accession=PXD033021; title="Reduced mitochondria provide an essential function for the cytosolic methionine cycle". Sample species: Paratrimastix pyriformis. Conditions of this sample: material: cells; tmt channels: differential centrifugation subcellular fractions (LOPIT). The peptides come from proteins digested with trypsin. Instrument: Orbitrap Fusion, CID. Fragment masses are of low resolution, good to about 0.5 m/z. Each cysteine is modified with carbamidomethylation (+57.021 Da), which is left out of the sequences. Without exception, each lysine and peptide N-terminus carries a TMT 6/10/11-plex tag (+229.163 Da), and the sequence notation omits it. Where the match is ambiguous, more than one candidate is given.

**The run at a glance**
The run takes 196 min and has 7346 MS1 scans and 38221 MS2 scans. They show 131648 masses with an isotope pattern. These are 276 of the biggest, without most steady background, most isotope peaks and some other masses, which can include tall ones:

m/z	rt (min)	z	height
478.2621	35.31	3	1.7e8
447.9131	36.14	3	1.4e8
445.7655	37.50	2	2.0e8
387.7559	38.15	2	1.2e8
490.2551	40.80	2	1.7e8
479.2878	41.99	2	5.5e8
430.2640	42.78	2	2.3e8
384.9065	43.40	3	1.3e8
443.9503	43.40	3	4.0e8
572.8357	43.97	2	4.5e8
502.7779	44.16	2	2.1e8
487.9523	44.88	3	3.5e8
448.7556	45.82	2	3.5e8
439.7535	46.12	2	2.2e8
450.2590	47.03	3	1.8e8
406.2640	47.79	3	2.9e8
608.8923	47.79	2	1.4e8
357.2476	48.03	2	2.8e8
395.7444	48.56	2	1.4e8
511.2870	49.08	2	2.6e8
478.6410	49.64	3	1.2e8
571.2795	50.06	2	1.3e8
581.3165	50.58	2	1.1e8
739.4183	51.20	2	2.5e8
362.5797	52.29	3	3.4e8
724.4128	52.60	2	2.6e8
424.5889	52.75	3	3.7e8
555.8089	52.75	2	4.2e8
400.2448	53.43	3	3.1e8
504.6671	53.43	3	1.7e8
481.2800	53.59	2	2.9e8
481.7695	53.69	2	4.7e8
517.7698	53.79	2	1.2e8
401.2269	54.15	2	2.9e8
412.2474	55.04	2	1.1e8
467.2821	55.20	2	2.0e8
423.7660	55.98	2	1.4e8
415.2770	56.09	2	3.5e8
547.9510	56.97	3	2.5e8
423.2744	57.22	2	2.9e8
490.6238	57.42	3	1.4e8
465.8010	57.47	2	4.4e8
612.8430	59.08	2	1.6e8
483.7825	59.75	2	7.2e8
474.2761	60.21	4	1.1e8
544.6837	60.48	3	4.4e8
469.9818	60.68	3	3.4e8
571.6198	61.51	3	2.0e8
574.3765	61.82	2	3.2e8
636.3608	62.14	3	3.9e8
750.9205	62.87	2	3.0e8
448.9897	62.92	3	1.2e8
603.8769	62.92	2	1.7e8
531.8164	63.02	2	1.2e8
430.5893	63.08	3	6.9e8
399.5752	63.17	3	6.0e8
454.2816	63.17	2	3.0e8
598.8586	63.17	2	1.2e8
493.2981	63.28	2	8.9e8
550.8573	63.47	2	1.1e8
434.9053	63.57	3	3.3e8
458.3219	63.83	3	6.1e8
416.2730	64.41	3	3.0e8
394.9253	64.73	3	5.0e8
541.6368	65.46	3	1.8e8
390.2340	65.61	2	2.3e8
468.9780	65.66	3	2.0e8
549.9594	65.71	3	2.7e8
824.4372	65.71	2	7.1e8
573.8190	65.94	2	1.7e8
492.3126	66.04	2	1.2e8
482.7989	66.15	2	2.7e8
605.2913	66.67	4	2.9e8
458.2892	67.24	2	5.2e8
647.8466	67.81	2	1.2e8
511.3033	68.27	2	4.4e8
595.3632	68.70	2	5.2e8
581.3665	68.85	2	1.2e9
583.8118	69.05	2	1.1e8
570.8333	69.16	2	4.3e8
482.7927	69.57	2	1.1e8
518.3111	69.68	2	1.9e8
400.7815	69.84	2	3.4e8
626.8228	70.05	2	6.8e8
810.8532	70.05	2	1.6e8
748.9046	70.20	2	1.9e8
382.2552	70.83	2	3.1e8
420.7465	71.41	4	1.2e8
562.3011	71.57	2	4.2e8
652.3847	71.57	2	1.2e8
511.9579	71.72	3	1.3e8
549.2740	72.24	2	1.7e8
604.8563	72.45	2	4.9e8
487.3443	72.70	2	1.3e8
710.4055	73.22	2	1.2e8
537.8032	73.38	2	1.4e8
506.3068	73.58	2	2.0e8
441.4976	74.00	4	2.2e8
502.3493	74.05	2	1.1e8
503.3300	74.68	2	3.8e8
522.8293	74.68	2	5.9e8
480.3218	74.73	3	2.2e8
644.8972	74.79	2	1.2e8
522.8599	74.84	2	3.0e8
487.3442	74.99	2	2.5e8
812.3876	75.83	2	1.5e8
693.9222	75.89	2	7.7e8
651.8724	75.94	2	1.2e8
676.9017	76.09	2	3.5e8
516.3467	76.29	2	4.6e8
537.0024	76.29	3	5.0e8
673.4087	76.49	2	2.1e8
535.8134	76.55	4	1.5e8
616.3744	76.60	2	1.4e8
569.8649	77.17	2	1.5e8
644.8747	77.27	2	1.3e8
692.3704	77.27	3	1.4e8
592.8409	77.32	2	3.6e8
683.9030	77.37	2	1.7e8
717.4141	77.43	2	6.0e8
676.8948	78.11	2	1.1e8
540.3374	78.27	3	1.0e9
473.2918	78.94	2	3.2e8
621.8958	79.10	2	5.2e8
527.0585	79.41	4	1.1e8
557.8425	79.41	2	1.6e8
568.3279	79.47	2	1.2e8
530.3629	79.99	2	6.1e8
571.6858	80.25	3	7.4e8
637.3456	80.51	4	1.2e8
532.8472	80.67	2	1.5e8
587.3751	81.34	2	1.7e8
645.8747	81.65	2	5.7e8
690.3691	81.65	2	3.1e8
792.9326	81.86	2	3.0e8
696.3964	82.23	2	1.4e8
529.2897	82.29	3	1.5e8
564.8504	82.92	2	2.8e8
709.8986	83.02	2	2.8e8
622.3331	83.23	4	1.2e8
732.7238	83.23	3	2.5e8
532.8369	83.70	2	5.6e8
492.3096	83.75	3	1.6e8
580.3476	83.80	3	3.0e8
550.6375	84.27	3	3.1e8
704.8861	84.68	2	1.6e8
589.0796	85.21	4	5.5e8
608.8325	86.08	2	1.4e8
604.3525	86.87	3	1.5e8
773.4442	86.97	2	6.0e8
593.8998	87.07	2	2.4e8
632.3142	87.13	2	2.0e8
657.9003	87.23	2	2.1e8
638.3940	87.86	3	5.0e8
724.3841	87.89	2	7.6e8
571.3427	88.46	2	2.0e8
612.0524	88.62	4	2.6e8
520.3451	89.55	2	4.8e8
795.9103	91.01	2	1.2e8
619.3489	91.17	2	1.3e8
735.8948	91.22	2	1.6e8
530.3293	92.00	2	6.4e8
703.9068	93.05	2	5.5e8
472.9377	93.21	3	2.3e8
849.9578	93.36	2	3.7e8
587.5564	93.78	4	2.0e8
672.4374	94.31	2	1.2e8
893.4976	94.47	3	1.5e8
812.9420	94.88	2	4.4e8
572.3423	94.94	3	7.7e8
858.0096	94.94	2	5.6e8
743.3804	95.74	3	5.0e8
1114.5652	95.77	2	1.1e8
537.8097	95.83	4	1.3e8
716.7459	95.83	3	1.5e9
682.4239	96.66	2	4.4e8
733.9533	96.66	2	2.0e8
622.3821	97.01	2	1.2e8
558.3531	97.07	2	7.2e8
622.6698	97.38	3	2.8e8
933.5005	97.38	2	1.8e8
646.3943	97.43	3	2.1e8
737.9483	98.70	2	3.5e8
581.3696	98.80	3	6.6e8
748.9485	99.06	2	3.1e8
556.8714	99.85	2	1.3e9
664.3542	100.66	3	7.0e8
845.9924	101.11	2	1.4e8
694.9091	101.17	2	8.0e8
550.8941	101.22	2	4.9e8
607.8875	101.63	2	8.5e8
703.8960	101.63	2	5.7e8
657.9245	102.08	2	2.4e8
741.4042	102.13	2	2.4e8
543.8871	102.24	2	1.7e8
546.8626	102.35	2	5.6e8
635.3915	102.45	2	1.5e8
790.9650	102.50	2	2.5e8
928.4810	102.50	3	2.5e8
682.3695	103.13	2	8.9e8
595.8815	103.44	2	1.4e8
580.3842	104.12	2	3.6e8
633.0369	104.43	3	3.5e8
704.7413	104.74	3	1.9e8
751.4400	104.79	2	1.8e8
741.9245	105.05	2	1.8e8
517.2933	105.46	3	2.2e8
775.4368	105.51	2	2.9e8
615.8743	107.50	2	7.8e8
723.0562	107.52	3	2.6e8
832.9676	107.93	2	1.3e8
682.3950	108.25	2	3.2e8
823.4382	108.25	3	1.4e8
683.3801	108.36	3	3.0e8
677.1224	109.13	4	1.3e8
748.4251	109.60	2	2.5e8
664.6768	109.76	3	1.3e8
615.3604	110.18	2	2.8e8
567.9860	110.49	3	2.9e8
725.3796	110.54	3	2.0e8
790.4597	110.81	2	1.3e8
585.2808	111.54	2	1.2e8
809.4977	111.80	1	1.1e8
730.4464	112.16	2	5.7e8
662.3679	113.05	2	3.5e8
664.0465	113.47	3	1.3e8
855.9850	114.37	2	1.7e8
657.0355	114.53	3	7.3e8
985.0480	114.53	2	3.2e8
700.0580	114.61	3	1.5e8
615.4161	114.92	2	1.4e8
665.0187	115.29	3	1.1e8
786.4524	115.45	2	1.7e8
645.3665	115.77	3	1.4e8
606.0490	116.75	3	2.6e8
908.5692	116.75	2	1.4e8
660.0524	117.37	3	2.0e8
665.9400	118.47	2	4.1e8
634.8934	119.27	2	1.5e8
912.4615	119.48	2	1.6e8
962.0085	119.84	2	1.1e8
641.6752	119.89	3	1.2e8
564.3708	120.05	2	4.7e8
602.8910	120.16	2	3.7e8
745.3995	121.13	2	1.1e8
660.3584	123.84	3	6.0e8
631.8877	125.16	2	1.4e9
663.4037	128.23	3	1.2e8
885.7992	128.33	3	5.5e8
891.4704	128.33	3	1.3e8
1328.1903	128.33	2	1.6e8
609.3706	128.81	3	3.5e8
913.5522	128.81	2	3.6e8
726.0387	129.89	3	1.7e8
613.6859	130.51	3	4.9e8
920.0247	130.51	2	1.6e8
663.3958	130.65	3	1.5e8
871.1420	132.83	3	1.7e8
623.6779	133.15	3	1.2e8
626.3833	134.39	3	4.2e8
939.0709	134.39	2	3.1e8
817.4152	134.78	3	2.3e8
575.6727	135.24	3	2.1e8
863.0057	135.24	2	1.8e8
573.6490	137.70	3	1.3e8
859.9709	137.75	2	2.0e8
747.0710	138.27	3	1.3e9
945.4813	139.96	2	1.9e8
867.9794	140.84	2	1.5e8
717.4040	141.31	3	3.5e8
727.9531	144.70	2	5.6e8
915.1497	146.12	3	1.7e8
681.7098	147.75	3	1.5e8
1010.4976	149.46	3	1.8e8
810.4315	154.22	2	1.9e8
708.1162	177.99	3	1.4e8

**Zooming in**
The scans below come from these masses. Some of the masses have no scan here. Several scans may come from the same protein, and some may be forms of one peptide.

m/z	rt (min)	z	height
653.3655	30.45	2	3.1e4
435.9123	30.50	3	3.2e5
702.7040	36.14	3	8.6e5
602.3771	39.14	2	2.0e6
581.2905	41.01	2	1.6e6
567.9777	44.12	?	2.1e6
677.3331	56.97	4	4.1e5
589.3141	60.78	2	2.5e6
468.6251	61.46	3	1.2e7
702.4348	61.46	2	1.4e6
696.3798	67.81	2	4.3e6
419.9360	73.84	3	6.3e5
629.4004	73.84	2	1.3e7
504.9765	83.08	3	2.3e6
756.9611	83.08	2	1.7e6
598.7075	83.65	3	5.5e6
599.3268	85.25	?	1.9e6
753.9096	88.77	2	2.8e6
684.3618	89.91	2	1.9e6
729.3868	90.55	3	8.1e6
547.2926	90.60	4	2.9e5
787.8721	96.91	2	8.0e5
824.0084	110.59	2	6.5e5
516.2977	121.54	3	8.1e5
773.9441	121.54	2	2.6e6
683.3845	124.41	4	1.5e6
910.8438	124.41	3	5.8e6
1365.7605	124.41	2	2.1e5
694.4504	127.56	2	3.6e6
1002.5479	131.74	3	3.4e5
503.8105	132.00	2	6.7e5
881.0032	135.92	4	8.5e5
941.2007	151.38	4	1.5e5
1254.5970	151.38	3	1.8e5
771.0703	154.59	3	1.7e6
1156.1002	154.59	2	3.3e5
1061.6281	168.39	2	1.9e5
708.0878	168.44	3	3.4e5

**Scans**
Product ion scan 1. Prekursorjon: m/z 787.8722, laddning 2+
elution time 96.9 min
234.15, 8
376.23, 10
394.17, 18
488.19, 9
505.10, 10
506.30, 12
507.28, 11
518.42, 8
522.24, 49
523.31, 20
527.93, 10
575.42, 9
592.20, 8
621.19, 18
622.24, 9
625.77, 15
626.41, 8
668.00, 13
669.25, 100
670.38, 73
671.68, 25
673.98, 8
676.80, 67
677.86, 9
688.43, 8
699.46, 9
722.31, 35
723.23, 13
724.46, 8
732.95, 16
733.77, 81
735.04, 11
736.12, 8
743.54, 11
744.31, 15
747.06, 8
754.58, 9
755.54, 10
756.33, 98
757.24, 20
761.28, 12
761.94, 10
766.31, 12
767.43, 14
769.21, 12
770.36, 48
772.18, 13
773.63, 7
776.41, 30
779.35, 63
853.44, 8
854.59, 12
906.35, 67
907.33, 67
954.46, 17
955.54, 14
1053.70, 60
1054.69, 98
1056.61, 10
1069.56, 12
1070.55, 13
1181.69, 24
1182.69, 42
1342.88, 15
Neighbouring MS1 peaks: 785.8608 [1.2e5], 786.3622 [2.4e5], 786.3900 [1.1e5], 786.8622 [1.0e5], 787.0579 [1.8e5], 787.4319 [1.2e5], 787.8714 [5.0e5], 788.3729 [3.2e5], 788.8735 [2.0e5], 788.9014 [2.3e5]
Sequence: EFYPSTVQCTN 99%
Source protein: Store-operated calcium entry-associated regulatory factor (PAPYR_746, A0ABQ8UUC9)
Fragment annotation: y2+ 234.15; y3+ 394.17; b2-H2O+ 488.19; y4-NH3+ 505.10; b2+ 506.30; y4+ 522.24; y4+ 13C 523.31; y5+ 621.19; y5+ 13C 622.24; b3+ 669.25; y6+ 722.31; y6+ 13C 723.23; b4+ 766.31; parent-H2O++ 779.35; b5+ 853.44; y8+ 906.35; b6+ 954.46; b7+ 1053.70; y9+ 1069.56; b8+ 1181.69

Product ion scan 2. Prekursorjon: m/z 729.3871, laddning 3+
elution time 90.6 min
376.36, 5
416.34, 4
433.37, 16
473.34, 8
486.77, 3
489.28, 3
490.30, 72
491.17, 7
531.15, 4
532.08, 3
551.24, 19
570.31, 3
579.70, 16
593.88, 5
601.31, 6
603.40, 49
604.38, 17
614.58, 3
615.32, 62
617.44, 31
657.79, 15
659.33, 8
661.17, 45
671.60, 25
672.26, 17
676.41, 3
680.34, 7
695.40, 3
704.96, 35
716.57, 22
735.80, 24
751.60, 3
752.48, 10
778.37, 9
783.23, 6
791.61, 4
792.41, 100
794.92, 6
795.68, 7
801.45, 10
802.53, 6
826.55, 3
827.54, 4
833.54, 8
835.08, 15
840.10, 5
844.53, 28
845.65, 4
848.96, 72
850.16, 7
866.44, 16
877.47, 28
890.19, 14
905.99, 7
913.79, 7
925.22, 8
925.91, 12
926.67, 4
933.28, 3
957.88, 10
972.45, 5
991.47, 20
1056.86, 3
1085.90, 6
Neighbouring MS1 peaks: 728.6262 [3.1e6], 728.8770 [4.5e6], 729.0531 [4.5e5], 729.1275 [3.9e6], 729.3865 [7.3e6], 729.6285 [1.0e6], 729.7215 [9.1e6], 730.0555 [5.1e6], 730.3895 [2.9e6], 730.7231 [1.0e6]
Sequence: CVDACHEGAIQLIGGK 99%
Source protein: 4Fe-4S ferredoxin (PAPYR_5507, A0ABQ8UHM7)
Fragment annotation: y1+ 376.36; y2-NH3+ 416.34; y2+ 433.37; y3-NH3+ 473.34; b2+ 489.28; y3+ 490.30; y3+ 13C 491.17; b7++ 551.24; b8++ 579.70; y4+ 603.40; b9++ 615.32; b10++ 672.26; y11++ 676.41; y5+ 716.57; b11++ 735.80; b12++ or y13++ 792.41; y6-H2O+ 826.55; y6-NH3+ 827.54; y6+ 844.53; y6+ 13C 845.65; b13++ 848.96; b14++ 877.47; y15-H2O++ 890.19; b15++ 905.99; b6+ 972.45

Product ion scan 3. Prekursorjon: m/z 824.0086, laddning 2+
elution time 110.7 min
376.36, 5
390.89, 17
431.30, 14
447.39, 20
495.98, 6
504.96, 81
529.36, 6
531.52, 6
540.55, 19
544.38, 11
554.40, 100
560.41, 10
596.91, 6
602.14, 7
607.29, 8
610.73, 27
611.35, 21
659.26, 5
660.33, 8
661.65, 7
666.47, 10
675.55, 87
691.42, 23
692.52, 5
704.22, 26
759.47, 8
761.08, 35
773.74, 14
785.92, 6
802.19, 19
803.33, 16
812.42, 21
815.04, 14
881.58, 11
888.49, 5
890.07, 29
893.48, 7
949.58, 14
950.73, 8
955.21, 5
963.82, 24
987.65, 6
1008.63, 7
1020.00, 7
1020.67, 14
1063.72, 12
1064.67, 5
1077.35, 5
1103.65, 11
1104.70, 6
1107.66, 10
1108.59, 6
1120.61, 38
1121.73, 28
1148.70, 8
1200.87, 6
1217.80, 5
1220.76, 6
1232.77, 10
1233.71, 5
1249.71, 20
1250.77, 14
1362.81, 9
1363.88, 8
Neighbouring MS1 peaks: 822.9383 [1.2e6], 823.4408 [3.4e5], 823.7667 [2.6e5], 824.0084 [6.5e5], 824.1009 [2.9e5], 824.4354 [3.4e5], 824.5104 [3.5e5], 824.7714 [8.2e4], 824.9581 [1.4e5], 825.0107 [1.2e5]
Sequence: SLTEVQTVLAK 90%
Source protein: EamA family transporter (PAPYR_3150, A0ABQ8US32)
Fragment annotation: y1+ 376.36; y2+ 447.39; b3+ 531.52; y3+ 560.41; b4+ 660.33; b5+ 759.47; parent-H2O++ 815.04; y6+ 888.49; y7+ 987.65; y9+ 1217.80

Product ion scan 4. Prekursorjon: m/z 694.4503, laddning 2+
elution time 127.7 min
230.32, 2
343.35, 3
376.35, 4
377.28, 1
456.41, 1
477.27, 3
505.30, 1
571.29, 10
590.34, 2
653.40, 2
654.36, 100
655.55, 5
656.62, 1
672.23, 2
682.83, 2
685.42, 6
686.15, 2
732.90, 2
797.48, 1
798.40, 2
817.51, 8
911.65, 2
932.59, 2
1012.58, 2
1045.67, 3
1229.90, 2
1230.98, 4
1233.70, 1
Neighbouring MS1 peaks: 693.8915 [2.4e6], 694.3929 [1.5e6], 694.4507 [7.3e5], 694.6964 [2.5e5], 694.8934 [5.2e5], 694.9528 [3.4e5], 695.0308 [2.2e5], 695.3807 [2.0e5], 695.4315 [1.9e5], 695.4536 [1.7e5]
Sequence: LLSLLENK 90%
Source protein: Uncharacterized protein (PAPYR_7959, A0ABQ8UED8)
Fragment annotation: b1+ 343.35; y1+ 376.35; y1+ 13C 377.28; b2+ 456.41; parent-H2O++ 685.42; y6+ 932.59; y7+ 1045.67

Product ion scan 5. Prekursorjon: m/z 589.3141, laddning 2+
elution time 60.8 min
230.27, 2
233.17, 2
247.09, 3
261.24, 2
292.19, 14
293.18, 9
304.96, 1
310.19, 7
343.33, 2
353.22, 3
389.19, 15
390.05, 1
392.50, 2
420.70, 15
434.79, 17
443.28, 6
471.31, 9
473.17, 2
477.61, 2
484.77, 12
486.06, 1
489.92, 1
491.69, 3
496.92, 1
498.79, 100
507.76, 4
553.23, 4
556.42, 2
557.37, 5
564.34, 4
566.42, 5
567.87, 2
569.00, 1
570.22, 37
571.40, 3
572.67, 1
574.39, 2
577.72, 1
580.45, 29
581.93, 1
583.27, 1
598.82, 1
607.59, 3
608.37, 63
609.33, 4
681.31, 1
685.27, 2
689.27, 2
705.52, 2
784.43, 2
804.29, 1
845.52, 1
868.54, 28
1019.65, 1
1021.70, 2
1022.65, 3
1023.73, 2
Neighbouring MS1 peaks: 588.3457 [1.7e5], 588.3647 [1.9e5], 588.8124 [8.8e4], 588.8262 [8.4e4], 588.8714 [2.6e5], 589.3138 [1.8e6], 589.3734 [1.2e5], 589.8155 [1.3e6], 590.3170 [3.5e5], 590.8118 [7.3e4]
Sequence: IQHPYQY 99%
Source protein: non-specific serine/threonine protein kinase (PAPYR_7445, A0ABQ8UD33)
Fragment annotation: y2-H2O+ 292.19; y2+ 310.19; b4++ 353.22; b5++ 434.79; a2+ 443.28; b2+ 471.31; y3+ 473.17; b6++ 498.79; y4-NH3+ 553.23; y4+ 570.22; y4+ 13C 571.40; b3+ 608.37; b3+ 13C 609.33; b4+ 705.52; b5+ 868.54

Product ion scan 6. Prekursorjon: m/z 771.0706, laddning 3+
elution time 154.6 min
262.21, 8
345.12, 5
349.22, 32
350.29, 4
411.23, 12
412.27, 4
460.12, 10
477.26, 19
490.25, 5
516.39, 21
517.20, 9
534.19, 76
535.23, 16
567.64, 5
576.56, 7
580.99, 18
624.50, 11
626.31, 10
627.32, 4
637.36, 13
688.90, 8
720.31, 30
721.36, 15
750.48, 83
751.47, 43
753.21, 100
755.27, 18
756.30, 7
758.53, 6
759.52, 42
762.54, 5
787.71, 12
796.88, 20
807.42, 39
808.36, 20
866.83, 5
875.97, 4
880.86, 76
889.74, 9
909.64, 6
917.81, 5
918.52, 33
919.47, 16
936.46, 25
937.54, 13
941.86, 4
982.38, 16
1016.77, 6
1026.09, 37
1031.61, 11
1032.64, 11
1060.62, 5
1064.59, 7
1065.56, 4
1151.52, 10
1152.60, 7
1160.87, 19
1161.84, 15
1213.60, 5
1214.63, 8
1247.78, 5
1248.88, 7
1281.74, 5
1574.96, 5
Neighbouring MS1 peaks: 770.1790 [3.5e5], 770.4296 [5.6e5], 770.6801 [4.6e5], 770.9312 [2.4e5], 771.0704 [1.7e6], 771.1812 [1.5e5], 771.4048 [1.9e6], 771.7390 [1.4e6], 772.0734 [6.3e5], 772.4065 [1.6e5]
Sequence: FIFIPALESQESWGQSSR 99%
Source protein: Dynein heavy chain 5 (PAPYR_5946, A0ABQ8UM14)
Fragment annotation: y2+ 262.21; y3+ 349.22; y3+ 13C 350.29; y4+ 477.26; b2+ 490.25; b7++ or y5-H2O+ 516.39; y5+ 534.19; y5+ 13C 535.23; y10++ 576.56; b8++ 580.99; b9++ 624.50; b3+ 637.36; y6+ 720.31; y6+ 13C 721.36; b4+ 750.48; b4+ 13C 751.47; b11++ 753.21; b12-H2O++ 787.71; b12++ 796.88; y7+ 807.42; y7+ 13C 808.36; b13++ 889.74; y8+ 936.46; y8+ 13C 937.54; b15++ 982.38; b16-H2O++ 1016.77; b7+ 1031.61; y9+ 1064.59; y9+ 13C 1065.56; y10+ 1151.52; y10+ 13C 1152.60; b9+ 1247.78

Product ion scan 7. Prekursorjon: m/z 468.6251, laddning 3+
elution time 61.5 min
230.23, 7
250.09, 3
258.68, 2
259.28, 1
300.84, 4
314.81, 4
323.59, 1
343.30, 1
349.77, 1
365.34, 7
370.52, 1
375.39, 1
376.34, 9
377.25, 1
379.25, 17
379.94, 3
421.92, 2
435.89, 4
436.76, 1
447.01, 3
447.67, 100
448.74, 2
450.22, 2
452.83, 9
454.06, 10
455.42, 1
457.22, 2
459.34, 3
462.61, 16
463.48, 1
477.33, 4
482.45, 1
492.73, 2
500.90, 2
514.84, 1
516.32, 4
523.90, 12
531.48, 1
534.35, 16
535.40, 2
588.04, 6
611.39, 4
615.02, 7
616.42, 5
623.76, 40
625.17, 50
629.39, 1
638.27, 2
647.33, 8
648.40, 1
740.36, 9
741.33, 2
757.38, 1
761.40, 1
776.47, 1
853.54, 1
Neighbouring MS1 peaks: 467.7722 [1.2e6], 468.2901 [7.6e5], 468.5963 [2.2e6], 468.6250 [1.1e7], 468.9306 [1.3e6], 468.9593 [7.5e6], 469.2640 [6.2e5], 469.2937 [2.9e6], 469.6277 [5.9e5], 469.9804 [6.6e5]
Sequence: LREELGTK 99%
Source protein: non-specific serine/threonine protein kinase (PAPYR_7445, A0ABQ8UD33)
Fragment annotation: b3++ 314.81; y1+ 376.34; y1+ 13C 377.25; b4++ 379.25; b5++ 435.89; y2-H2O+ 459.34; parent-H2O+++ 462.61; y2+ 477.33; y3-H2O+ 516.32; y3+ 534.35; y3+ 13C 535.40; b3-NH3+ 611.39; y4+ 647.33; y4+ 13C 648.40; b4-NH3+ 740.36; b4-NH3+ 13C 741.33

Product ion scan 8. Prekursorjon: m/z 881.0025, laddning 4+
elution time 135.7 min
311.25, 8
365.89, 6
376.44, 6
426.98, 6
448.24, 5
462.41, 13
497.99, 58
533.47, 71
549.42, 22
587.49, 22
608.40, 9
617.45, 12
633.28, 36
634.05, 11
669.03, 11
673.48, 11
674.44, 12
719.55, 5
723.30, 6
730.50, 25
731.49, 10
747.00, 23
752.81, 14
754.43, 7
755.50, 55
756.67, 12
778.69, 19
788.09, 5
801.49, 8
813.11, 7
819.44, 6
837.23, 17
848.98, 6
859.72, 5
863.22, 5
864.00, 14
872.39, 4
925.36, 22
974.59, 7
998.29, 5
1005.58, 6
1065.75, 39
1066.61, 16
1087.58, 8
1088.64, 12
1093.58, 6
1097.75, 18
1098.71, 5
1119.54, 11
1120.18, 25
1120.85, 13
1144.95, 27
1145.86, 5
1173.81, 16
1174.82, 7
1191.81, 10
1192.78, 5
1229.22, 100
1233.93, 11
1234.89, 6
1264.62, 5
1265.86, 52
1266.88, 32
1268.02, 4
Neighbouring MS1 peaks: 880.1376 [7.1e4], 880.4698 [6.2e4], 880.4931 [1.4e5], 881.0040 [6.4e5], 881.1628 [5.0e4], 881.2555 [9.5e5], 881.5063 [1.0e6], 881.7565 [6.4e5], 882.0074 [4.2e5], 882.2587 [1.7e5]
Sequence: AFPPIPAAAPAPATAVPATAATAPAPQAAPSGLK 90%
Source protein: Apoptosis inhibitory 5 (PAPYR_4400, A0ABQ8UMG6)
Fragment annotation: y5++ 365.89; y1+ 376.44; b2+ 448.24; b8++ 497.99; b9++ 533.47; y9++ 549.42; y4+ 633.28; y12++ 669.03; y13++ 719.55; y5+ 730.50; y5+ 13C 731.49; b5+ 755.50; b5+ 13C 756.67; y6+ 801.49; b16++ 837.23; y18++ 925.36; y19++ 974.59; b20-H2O++ 998.29; b9+ 1065.75; b9+ 13C 1066.61; y9+ 1097.75; y9+ 13C 1098.71; y23++ 1144.95; b11+ 1233.93; b11+ 13C 1234.89; y11+ 1265.86; y11+ 13C 1266.88

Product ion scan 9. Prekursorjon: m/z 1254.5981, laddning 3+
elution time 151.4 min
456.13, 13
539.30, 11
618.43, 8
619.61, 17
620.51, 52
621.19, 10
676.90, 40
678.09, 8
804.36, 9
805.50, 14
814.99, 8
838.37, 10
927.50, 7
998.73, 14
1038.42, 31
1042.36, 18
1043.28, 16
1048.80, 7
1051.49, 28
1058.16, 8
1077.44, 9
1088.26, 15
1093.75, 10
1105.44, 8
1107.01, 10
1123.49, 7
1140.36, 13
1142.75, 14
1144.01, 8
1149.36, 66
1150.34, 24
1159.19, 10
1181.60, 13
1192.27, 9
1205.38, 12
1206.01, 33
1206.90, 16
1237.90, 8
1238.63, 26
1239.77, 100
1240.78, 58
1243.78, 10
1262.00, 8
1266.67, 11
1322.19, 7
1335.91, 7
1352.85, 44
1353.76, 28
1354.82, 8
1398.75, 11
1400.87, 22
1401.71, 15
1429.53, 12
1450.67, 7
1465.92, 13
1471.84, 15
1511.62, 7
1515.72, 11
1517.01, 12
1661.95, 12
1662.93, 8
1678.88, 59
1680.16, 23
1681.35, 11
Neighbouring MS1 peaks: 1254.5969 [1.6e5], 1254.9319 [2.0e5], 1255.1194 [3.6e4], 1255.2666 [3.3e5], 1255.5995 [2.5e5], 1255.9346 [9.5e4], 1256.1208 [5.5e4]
Sequence: FGALSVSCEGYDYPDDQYILPGSCGLEYK 99%
Source protein: Store-operated calcium entry-associated regulatory factor (PAPYR_746, A0ABQ8UUC9)
Fragment annotation: b4+ 618.43; b10++ 619.61; y9++ 620.51; y10++ 676.90; y12++ 814.99; y14-H2O++ 927.50; y6+ 998.73; b18-H2O++ 1140.36; y8+ 1142.75; b18++ 1149.36; y18++ 1181.60; b19++ 1206.01; b10+ 1237.90; y9+ 1239.77; y9+ 13C 1240.78; y10-NH3+ 1335.91; y10+ 1352.85; y10+ 13C 1353.76; b11+ 1400.87; b11+ 13C 1401.71; y11+ 1465.92; b12+ 1515.72; b13+ 1678.88

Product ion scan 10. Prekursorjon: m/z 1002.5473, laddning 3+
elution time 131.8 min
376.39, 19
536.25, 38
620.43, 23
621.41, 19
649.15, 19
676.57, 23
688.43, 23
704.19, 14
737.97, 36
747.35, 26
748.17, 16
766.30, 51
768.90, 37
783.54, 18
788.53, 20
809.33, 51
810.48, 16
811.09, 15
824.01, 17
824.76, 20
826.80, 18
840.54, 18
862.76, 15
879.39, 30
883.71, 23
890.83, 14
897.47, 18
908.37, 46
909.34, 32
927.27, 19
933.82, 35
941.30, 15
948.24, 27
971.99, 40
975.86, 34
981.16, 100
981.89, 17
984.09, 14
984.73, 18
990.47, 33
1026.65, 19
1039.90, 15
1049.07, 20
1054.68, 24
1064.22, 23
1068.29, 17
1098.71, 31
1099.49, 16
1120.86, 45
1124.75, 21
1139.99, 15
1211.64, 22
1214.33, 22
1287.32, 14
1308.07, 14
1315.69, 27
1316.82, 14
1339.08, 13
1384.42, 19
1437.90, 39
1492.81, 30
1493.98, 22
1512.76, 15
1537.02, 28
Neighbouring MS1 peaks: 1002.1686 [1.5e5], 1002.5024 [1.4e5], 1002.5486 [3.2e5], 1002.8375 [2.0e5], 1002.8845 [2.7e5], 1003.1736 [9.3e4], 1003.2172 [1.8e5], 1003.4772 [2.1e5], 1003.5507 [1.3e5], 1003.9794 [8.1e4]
Sequence: LKPSSMYLDASNTLM(+15.99)LGEFGK 99%
Source protein: non-specific serine/threonine protein kinase (PAPYR_7445, A0ABQ8UD33)
Fragment annotation: y1+ 376.39; b9++ 747.35; y5+ 766.30; b11++ 826.80; y6+ 879.39; b12++ 883.71; b13++ 933.82; b14++ 990.47; y7+ 1026.65; b15++ 1064.22; b16++ 1120.86; b19++ 1287.32; b20++ 1315.69; y12+ 1512.76

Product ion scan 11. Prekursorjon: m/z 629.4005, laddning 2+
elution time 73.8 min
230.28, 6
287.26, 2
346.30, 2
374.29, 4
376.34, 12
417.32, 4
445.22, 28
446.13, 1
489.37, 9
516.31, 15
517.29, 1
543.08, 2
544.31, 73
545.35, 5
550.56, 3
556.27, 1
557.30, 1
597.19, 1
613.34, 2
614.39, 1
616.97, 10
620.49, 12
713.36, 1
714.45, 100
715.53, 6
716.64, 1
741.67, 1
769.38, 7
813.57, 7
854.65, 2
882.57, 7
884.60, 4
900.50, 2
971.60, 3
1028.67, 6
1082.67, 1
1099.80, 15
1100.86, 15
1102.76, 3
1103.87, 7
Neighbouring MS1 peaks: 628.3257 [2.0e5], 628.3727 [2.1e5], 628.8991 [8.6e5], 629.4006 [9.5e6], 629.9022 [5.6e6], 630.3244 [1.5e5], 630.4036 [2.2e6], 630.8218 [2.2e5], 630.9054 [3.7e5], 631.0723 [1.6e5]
Sequence: GSAVPQLK 99%
Source protein: Store-operated calcium entry-associated regulatory factor (PAPYR_746, A0ABQ8UUC9)
Fragment annotation: b1+ 287.26; b2+ 374.29; y1+ 376.34; a3+ 417.32; b3+ 445.22; b3+ 13C 446.13; y2+ 489.37; a4+ 516.31; b4+ 544.31; b4+ 13C 545.35; parent-H2O++ 620.49; y4+ 714.45; y4+ 13C 715.53; b6+ 769.38; y5+ 813.57; b7+ 882.57; y6+ 884.60; y7+ 971.60

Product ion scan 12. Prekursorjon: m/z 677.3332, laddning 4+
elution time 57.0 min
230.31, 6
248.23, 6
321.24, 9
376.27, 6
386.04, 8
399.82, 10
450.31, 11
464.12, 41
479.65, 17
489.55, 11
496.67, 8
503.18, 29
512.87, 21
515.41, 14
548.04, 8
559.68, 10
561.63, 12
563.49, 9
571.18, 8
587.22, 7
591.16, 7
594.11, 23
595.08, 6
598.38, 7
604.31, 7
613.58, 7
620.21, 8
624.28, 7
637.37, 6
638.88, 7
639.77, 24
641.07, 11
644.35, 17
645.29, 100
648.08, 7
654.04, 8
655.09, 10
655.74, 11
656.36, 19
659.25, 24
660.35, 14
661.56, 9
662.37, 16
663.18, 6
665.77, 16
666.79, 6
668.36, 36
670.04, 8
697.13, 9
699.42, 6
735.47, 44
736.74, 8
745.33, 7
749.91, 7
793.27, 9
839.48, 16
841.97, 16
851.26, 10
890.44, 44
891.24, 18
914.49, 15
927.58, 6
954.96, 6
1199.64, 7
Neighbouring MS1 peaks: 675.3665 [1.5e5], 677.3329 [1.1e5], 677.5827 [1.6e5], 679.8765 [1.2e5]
Sequence: RGPEEEPPSSGGRPPAEEDWAAR 95%
Source protein: EamA family transporter (PAPYR_3150, A0ABQ8US32)
Fragment annotation: b5++ 399.82; b6++ 464.12; y4+ 503.18; b7++ 512.87; b8++ or y16+++ 561.63; y10++ 571.18; y17+++ 594.11; b19+++ 735.47; y14++ 749.91; y15++ 793.27; y16++ 841.97; y17++ 890.44; b6+ 927.58; y18++ 954.96

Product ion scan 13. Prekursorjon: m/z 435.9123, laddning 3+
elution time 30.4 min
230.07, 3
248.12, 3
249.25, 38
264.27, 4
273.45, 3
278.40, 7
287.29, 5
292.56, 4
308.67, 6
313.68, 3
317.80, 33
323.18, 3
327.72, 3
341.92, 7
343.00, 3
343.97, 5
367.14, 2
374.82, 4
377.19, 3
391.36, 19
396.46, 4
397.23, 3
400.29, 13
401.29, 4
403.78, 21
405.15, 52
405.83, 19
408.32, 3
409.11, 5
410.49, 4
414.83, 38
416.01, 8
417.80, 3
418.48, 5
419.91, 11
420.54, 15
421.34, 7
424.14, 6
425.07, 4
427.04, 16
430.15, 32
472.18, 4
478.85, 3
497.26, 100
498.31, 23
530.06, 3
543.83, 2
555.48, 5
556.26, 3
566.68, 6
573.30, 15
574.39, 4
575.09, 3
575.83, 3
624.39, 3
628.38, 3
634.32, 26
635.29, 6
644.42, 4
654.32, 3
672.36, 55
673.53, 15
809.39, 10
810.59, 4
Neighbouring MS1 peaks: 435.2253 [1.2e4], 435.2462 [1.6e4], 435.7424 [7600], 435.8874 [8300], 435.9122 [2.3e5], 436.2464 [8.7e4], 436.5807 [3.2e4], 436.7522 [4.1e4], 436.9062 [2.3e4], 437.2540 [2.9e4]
Sequence: QNTVHPPQR 95%
Source protein: Store-operated calcium entry-associated regulatory factor (PAPYR_746, A0ABQ8UUC9)
Fragment annotation: y4++ 249.25; y5++ 317.80; y3+ 400.29; y3+ 13C 401.29; b5++ 405.15; y7++ 417.80; parent-H2O+++ 430.15; b2+ 472.18; y4+ 497.26; y4+ 13C 498.31; b3+ 573.30; b3+ 13C 574.39; y5+ 634.32; y5+ 13C 635.29; b4+ 672.36; b4+ 13C 673.53; b5+ 809.39

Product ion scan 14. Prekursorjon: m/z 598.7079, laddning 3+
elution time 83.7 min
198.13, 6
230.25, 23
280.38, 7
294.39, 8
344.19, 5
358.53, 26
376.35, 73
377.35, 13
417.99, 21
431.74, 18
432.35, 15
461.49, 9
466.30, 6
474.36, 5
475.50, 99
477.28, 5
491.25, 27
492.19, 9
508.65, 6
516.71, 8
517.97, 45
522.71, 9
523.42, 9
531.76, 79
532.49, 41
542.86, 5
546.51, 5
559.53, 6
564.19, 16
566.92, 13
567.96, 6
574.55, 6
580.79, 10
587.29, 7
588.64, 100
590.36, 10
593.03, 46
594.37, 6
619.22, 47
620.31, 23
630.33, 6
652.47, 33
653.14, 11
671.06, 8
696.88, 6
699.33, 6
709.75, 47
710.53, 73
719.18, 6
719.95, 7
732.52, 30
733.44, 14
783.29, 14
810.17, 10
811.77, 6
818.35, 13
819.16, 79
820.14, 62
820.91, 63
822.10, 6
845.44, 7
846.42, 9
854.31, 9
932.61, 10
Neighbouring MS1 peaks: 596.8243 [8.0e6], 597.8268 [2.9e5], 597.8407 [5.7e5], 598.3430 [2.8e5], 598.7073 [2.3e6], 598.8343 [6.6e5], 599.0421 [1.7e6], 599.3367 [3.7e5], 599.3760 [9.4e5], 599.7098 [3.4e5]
Sequence: KQFSIIQDK 99%
Source protein: non-specific serine/threonine protein kinase (PAPYR_7445, A0ABQ8UD33)
Fragment annotation: b1++ 294.39; y1+ 376.35; y1+ 13C 377.35; b3++ 431.74; y2-NH3+ 474.36; b4++ 475.50; y2+ 491.25; y2+ 13C 492.19; b5++ 531.76; a1+ 559.53; b1+ 587.29; b6++ 588.64; parent-H2O+++ 593.03; y3+ 619.22; y3+ 13C 620.31; b7++ 652.47; b8++ 709.75; y4+ 732.52; y4+ 13C 733.44; y6+ 932.61

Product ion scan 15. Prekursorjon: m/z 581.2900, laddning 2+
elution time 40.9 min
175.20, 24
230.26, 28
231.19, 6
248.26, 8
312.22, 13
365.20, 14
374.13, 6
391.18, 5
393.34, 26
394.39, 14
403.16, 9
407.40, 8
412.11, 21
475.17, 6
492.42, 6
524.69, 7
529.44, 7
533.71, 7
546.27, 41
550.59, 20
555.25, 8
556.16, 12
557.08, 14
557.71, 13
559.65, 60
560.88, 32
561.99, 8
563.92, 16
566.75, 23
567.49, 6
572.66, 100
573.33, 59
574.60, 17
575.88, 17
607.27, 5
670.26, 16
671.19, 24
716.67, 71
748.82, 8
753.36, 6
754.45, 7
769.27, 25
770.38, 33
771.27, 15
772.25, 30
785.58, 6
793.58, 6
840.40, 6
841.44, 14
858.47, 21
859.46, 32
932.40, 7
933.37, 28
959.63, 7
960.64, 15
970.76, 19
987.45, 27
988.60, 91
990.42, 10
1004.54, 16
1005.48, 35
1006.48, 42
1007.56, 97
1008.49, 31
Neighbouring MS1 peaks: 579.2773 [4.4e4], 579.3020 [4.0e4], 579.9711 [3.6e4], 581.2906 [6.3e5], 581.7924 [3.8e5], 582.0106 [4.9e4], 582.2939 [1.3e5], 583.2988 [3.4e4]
Sequence: YYNTSER 98%
Source protein: Dynein heavy chain 5 (PAPYR_5946, A0ABQ8UM14)
Fragment annotation: y1+ 175.20; a1+ 365.20; y3-NH3+ 374.13; y3+ 391.18; b1+ 393.34; y4-NH3+ 475.17; y4+ 492.42; b2+ 556.16; parent-H2O++ 572.66; b3+ 670.26; b4-H2O+ 753.36; b4-NH3+ 754.45; y6+ 769.27; b5-H2O+ 840.40; b5-NH3+ 841.44; b5+ 858.47; a6+ 959.63; b6+ 987.45

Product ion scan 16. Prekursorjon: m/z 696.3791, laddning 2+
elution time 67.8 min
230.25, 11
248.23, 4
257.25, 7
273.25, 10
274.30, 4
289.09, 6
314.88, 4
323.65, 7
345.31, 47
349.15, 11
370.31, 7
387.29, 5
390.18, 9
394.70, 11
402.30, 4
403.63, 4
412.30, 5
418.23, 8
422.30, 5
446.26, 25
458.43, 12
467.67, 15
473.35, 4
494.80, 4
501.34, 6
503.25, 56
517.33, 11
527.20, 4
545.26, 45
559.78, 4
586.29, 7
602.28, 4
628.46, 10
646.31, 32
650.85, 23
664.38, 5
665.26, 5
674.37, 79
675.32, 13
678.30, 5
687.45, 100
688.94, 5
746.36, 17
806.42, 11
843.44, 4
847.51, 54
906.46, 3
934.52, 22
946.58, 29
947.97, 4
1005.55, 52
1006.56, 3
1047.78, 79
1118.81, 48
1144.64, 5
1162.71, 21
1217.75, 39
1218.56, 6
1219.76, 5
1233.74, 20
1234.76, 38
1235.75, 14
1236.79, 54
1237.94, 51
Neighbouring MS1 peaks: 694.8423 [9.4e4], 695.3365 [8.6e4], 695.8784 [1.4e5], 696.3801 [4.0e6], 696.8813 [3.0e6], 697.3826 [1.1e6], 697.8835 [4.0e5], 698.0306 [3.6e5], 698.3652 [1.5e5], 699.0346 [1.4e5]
Sequence: DTVTCQALVR 99%
Source protein: non-specific serine/threonine protein kinase (PAPYR_7445, A0ABQ8UD33)
Fragment annotation: y2-NH3+ 257.25; b1+ 345.31; y3-NH3+ 370.31; y3+ 387.29; a2+ 418.23; b2+ 446.26; y4+ 458.43; a3+ 517.33; b3+ 545.26; y5+ 586.29; b4-H2O+ 628.46; b4+ 646.31; parent-H2O++ 687.45; y6+ 746.36; b5+ 806.42; y7+ 847.51; a6+ 906.46; b6+ 934.52; y8+ 946.58; b7+ 1005.55; b7+ 13C 1006.56; y9+ 1047.78; b9+ 1217.75; b9+ 13C 1218.56

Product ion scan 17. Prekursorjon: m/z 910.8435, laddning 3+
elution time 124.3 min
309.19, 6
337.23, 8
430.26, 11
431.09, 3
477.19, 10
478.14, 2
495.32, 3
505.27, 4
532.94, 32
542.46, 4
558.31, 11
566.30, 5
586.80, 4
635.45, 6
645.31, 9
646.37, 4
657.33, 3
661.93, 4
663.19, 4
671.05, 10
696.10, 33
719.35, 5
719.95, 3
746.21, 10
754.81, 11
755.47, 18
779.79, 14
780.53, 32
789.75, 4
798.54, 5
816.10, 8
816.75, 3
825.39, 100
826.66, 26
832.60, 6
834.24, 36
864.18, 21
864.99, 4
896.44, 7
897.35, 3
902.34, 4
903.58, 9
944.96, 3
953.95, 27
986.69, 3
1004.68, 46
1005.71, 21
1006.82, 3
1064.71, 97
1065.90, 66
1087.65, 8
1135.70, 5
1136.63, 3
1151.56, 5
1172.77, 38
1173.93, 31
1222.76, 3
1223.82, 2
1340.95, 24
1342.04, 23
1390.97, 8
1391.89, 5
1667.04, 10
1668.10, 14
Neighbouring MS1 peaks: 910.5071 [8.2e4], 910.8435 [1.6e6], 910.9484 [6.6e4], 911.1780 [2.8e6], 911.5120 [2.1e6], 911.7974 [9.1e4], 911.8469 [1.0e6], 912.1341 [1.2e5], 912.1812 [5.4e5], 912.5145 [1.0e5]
Sequence: IQFTLATPAPAPASAPAAPAVQPASR 99%
Source protein: Apoptosis inhibitory 5 (PAPYR_4400, A0ABQ8UMG6)
Fragment annotation: y4+ 430.26; y4+ 13C 431.09; y11++ 532.94; y5+ 558.31; y6+ 657.33; b11++ 671.05; y15++ 696.10; b13-H2O++ 746.21; b13++ 754.81; y17++ 779.79; b14-H2O++ 789.75; b14++ 798.54; y8+ 825.39; b5+ 832.60; b15++ 834.24; y19++ 864.18; y9+ 896.44; y9+ 13C 897.35; b6+ 903.58; b18++ 953.95; b7-H2O+ 986.69; b7+ 1004.68; b7+ 13C 1005.71; y11+ 1064.71; y11+ 13C 1065.90; y12+ 1135.70; y12+ 13C 1136.63; b22++ 1151.56; b9+ 1172.77; b9+ 13C 1173.93; y13+ 1222.76; y13+ 13C 1223.82; b11+ 1340.95; b11+ 13C 1342.04; y15+ 1390.97; y15+ 13C 1391.89; b15+ 1667.04

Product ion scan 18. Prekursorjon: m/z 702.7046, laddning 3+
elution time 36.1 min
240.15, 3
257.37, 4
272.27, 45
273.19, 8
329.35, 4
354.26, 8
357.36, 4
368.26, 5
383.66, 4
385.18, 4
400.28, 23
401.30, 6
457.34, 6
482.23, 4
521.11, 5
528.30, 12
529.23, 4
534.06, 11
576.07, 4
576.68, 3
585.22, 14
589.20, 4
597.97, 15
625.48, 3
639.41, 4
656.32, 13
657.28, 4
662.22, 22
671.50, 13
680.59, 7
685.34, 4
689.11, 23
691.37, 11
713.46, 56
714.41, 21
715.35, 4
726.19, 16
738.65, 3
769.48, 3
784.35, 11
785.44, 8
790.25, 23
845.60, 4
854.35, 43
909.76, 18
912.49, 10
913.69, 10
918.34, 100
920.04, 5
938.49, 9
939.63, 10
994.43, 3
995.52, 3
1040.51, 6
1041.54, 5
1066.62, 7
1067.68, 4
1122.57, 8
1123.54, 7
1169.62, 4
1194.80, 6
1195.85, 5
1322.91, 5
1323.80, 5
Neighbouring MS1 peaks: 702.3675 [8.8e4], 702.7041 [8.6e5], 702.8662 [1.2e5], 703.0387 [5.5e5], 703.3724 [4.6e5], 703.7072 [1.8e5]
Sequence: VQQQPQQQQQQQQPR 99%
Source protein: Apoptosis inhibitory 5 (PAPYR_4400, A0ABQ8UMG6)
Fragment annotation: y2+ 272.27; b1+ 329.35; y3+ 400.28; y3+ 13C 401.30; b2+ 457.34; y4+ 528.30; y4+ 13C 529.23; b7++ 534.06; y9++ or b3+ 585.22; b8++ 597.97; y5-NH3+ 639.41; y5+ 656.32; y5+ 13C 657.28; b9++ 662.22; b4+ 713.46; b4+ 13C 714.41; b10++ 726.19; y6+ 784.35; b11++ 790.25; b12++ 854.35; y7+ 912.49; b13++ 918.34; b6+ 938.49; y8+ 1040.51; y8+ 13C 1041.54; b7+ 1066.62; b7+ 13C 1067.68; b8+ 1194.80; b8+ 13C 1195.85

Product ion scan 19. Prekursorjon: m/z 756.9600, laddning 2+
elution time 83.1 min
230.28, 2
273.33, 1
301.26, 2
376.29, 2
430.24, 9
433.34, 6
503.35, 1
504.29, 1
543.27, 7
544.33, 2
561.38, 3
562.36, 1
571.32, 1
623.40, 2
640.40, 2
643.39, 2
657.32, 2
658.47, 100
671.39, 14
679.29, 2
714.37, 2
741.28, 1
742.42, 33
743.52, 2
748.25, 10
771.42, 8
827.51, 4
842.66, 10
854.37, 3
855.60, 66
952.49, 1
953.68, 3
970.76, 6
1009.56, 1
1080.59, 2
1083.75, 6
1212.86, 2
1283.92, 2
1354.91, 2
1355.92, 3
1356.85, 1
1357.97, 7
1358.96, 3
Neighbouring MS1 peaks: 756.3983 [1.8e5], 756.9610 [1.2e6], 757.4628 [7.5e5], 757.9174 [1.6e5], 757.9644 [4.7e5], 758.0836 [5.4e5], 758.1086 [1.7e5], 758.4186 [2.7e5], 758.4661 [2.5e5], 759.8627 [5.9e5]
Sequence: AELQAIPQGK 99%
Source protein: Dynein heavy chain 5 (PAPYR_5946, A0ABQ8UM14)
Fragment annotation: b1+ 301.26; y1+ 376.29; b2+ 430.24; y2+ 433.34; b3+ 543.27; y3+ 561.38; y3+ 13C 562.36; y4-H2O+ 640.40; y4+ 658.47; b4+ 671.39; a5+ 714.37; b5+ 742.42; b5+ 13C 743.52; parent-H2O++ 748.25; y5+ 771.42; a6+ 827.51; y6+ 842.66; b6+ 855.60; y7-NH3+ 953.68; y7+ 970.76; b8+ 1080.59; y8+ 1083.75; y9+ 1212.86

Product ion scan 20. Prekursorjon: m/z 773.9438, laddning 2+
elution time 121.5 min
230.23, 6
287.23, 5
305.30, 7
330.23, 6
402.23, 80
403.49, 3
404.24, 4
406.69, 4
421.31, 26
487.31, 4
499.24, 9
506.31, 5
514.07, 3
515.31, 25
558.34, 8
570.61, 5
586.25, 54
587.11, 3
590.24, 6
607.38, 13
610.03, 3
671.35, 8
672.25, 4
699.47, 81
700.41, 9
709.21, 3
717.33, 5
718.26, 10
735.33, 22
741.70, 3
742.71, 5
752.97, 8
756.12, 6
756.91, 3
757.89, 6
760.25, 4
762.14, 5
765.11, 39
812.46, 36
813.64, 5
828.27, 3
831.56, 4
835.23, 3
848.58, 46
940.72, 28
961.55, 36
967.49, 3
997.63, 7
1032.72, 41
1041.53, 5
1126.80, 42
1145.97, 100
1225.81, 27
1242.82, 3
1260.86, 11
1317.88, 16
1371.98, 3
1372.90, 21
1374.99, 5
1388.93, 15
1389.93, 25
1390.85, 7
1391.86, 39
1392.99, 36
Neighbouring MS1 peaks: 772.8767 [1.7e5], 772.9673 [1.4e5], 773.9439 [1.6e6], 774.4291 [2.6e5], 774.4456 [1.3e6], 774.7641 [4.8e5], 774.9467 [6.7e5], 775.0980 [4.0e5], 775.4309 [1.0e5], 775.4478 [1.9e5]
Sequence: GDLAIIQGEVFR 99%
Source protein: non-specific serine/threonine protein kinase (PAPYR_7445, A0ABQ8UD33)
Fragment annotation: b1+ 287.23; y2-NH3+ 305.30; b2+ 402.23; y3-NH3+ 404.24; y3+ 421.31; a3+ 487.31; b3+ 515.31; a4+ 558.34; b4+ 586.25; b4+ 13C 587.11; y5-NH3+ 590.24; y5+ 607.38; a5+ 671.35; b5+ 699.47; b5+ 13C 700.41; y6-H2O+ 717.33; y6+ 735.33; parent-H2O++ 765.11; b6+ 812.46; b6+ 13C 813.64; y7-NH3+ 831.56; y7+ 848.58; b7+ 940.72; y8+ 961.55; b8+ 997.63; y9+ 1032.72; b9+ 1126.80; y10+ 1145.97; b10+ 1225.81; y11-H2O+ 1242.82; y11+ 1260.86; b11+ 1372.90

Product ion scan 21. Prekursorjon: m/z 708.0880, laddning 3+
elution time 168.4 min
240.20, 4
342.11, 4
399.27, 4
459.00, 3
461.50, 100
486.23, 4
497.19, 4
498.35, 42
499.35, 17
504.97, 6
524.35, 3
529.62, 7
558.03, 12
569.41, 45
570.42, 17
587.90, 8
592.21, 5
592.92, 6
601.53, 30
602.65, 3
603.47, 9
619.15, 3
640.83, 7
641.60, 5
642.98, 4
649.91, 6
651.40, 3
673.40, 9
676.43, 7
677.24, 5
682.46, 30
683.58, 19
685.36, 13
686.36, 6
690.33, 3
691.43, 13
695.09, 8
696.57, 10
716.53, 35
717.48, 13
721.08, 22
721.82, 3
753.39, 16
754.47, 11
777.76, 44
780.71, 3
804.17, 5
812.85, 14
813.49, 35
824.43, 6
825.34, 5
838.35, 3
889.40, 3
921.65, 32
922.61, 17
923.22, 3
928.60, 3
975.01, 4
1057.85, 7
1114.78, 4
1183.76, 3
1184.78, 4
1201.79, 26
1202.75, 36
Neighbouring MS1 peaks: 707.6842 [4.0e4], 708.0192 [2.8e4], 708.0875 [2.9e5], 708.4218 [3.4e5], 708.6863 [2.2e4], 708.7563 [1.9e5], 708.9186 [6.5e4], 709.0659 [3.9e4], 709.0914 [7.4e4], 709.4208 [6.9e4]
Sequence: LLFLPDEGSPAAIAPLLR 99%
Source protein: EamA family transporter (PAPYR_3150, A0ABQ8US32)
Fragment annotation: y9++ 461.50; y4+ 498.35; y4+ 13C 499.35; y10++ 504.97; y11-H2O++ 524.35; b8++ 558.03; y5+ 569.41; y5+ 13C 570.42; b9++ 601.53; b3+ 603.47; b10++ 649.91; b11-H2O++ 676.43; y6+ 682.46; b11++ 685.36; b4+ 716.53; b4+ 13C 717.48; b12++ 721.08; y7+ 753.39; b13++ 777.76; b14++ 812.85; y9+ 921.65; y9+ 13C 922.61; b6+ 928.60; b8+ 1114.78; b9-H2O+ 1183.76; b9+ 1201.79

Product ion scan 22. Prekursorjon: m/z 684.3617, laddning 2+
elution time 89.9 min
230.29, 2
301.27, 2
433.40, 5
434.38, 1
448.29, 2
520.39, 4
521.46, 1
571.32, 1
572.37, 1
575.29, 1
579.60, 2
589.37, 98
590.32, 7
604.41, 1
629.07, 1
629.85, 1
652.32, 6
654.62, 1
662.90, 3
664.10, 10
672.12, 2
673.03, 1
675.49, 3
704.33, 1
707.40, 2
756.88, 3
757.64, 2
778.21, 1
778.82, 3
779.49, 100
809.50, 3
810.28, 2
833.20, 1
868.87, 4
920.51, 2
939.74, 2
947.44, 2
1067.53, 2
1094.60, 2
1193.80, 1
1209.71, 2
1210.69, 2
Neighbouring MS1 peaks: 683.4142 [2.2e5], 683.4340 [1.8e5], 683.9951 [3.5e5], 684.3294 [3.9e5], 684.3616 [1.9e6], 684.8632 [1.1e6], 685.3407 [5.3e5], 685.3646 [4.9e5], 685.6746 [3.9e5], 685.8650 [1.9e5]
Sequence: AFSEDPAFVR 99%
Source protein: Viral a-type inclusion protein (PAPYR_11921, A0ABQ8U2U8)
Fragment annotation: b1+ 301.27; y5+ 589.37; y5+ 13C 590.32; parent-H2O++ 675.49; b5+ 779.49; b7+ 947.44; b8+ 1094.60

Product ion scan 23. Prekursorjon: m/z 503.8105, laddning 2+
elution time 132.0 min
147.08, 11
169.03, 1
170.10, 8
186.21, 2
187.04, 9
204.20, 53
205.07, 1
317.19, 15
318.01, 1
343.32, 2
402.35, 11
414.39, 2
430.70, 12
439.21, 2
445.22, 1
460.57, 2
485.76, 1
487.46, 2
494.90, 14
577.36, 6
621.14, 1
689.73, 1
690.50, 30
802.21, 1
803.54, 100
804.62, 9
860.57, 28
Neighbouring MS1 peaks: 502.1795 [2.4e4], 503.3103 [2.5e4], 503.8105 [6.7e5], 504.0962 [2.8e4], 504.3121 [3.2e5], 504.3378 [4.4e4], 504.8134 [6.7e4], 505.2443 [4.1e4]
Sequence: IAYLIGQ 99%
Source protein: Apoptosis inhibitory 5 (PAPYR_4400, A0ABQ8UMG6)
Fragment annotation: y1+ 147.08; y2-NH3+ 187.04; y2+ 204.20; y3+ 317.19; b1+ 343.32; b2+ 414.39; parent-H2O++ 494.90; b3+ 577.36; b4+ 690.50; b5+ 803.54; b5+ 13C 804.62; b6+ 860.57

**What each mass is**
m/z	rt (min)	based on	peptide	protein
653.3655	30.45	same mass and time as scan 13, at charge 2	QNTVHPPQR	Store-operated calcium entry-associated regulatory factor (A0ABQ8UUC9)
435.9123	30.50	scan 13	QNTVHPPQR	Store-operated calcium entry-associated regulatory factor (A0ABQ8UUC9)
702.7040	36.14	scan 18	VQQQPQQQQQQQQPR	Apoptosis inhibitory 5 (A0ABQ8UMG6)
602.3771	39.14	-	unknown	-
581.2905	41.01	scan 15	YYNTSER	Dynein heavy chain 5 (A0ABQ8UM14)
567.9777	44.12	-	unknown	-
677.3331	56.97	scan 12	RGPEEEPPSSGGRPPAEEDWAAR	EamA family transporter (A0ABQ8US32)
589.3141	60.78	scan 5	IQHPYQY	non-specific serine/threonine protein kinase (A0ABQ8UD33)
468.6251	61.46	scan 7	LREELGTK	non-specific serine/threonine protein kinase (A0ABQ8UD33)
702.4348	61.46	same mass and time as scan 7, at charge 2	LREELGTK	non-specific serine/threonine protein kinase (A0ABQ8UD33)
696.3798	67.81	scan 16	DTVTCQALVR	non-specific serine/threonine protein kinase (A0ABQ8UD33)
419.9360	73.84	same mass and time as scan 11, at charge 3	GSAVPQLK	Store-operated calcium entry-associated regulatory factor (A0ABQ8UUC9)
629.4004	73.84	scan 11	GSAVPQLK	Store-operated calcium entry-associated regulatory factor (A0ABQ8UUC9)
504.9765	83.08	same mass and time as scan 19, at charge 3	AELQAIPQGK	Dynein heavy chain 5 (A0ABQ8UM14)
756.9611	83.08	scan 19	AELQAIPQGK	Dynein heavy chain 5 (A0ABQ8UM14)
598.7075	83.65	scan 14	KQFSIIQDK	non-specific serine/threonine protein kinase (A0ABQ8UD33)
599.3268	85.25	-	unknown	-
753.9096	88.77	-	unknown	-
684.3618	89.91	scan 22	AFSEDPAFVR	Viral a-type inclusion protein (A0ABQ8U2U8)
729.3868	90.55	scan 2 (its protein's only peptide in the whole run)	CVDACHEGAIQLIGGK	4Fe-4S ferredoxin (A0ABQ8UHM7) (rests on one peptide)
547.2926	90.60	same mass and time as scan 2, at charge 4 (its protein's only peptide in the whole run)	CVDACHEGAIQLIGGK	4Fe-4S ferredoxin (A0ABQ8UHM7) (rests on one peptide)
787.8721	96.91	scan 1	EFYPSTVQCTN	Store-operated calcium entry-associated regulatory factor (A0ABQ8UUC9)
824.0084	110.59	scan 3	SLTEVQTVLAK	EamA family transporter (A0ABQ8US32)
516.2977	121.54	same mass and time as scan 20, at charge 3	GDLAIIQGEVFR	non-specific serine/threonine protein kinase (A0ABQ8UD33)
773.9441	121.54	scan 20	GDLAIIQGEVFR	non-specific serine/threonine protein kinase (A0ABQ8UD33)
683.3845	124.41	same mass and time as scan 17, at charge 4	IQFTLATPAPAPASAPAAPAVQPASR	Apoptosis inhibitory 5 (A0ABQ8UMG6)
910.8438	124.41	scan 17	IQFTLATPAPAPASAPAAPAVQPASR	Apoptosis inhibitory 5 (A0ABQ8UMG6)
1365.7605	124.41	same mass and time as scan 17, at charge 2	IQFTLATPAPAPASAPAAPAVQPASR	Apoptosis inhibitory 5 (A0ABQ8UMG6)
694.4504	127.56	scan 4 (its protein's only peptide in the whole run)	LLSLLENK	Uncharacterized protein (A0ABQ8UED8) (rests on one peptide)
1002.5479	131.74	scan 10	LKPSSMYLDASNTLM(+15.99)LGEFGK	non-specific serine/threonine protein kinase (A0ABQ8UD33)
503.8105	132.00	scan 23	IAYLIGQ	Apoptosis inhibitory 5 (A0ABQ8UMG6)
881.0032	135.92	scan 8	AFPPIPAAAPAPATAVPATAATAPAPQAAPSGLK	Apoptosis inhibitory 5 (A0ABQ8UMG6)
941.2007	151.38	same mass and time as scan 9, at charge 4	FGALSVSCEGYDYPDDQYILPGSCGLEYK	Store-operated calcium entry-associated regulatory factor (A0ABQ8UUC9)
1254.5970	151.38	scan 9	FGALSVSCEGYDYPDDQYILPGSCGLEYK	Store-operated calcium entry-associated regulatory factor (A0ABQ8UUC9)
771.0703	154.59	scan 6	FIFIPALESQESWGQSSR	Dynein heavy chain 5 (A0ABQ8UM14)
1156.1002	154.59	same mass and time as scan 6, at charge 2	FIFIPALESQESWGQSSR	Dynein heavy chain 5 (A0ABQ8UM14)
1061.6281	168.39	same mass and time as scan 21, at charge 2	LLFLPDEGSPAAIAPLLR	EamA family transporter (A0ABQ8US32)
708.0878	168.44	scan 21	LLFLPDEGSPAAIAPLLR	EamA family transporter (A0ABQ8US32)

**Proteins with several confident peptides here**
- Scans 1, 9, 11 and 13: 4 peptides of Store-operated calcium entry-associated regulatory factor (PAPYR_746, A0ABQ8UUC9). These scans cover residues 57-64, 75-85, 107-135 and 292-300 of its 345 residues.
- Scans 3, 12 and 21: 3 peptides of EamA family transporter (PAPYR_3150, A0ABQ8US32). These scans cover residues 524-534, 1886-1908 and 2020-2037 of its 3245 residues.
- Scans 5, 7, 10, 14, 16 and 20: 6 peptides of non-specific serine/threonine protein kinase (PAPYR_7445, A0ABQ8UD33). These scans cover residues 322-330, 366-377, 495-515, 779-788, 956-963 and 995-1001 of its 1125 residues.
- Scans 6, 15 and 19: 3 peptides of Dynein heavy chain 5 (PAPYR_5946, A0ABQ8UM14). These scans cover residues 156-173, 367-373 and 430-439 of its 512 residues.
- Scans 8, 17, 18 and 23: 4 peptides of Apoptosis inhibitory 5 (PAPYR_4400, A0ABQ8UMG6). These scans cover residues 119-125, 458-491, 570-595 and 630-644 of its 711 residues.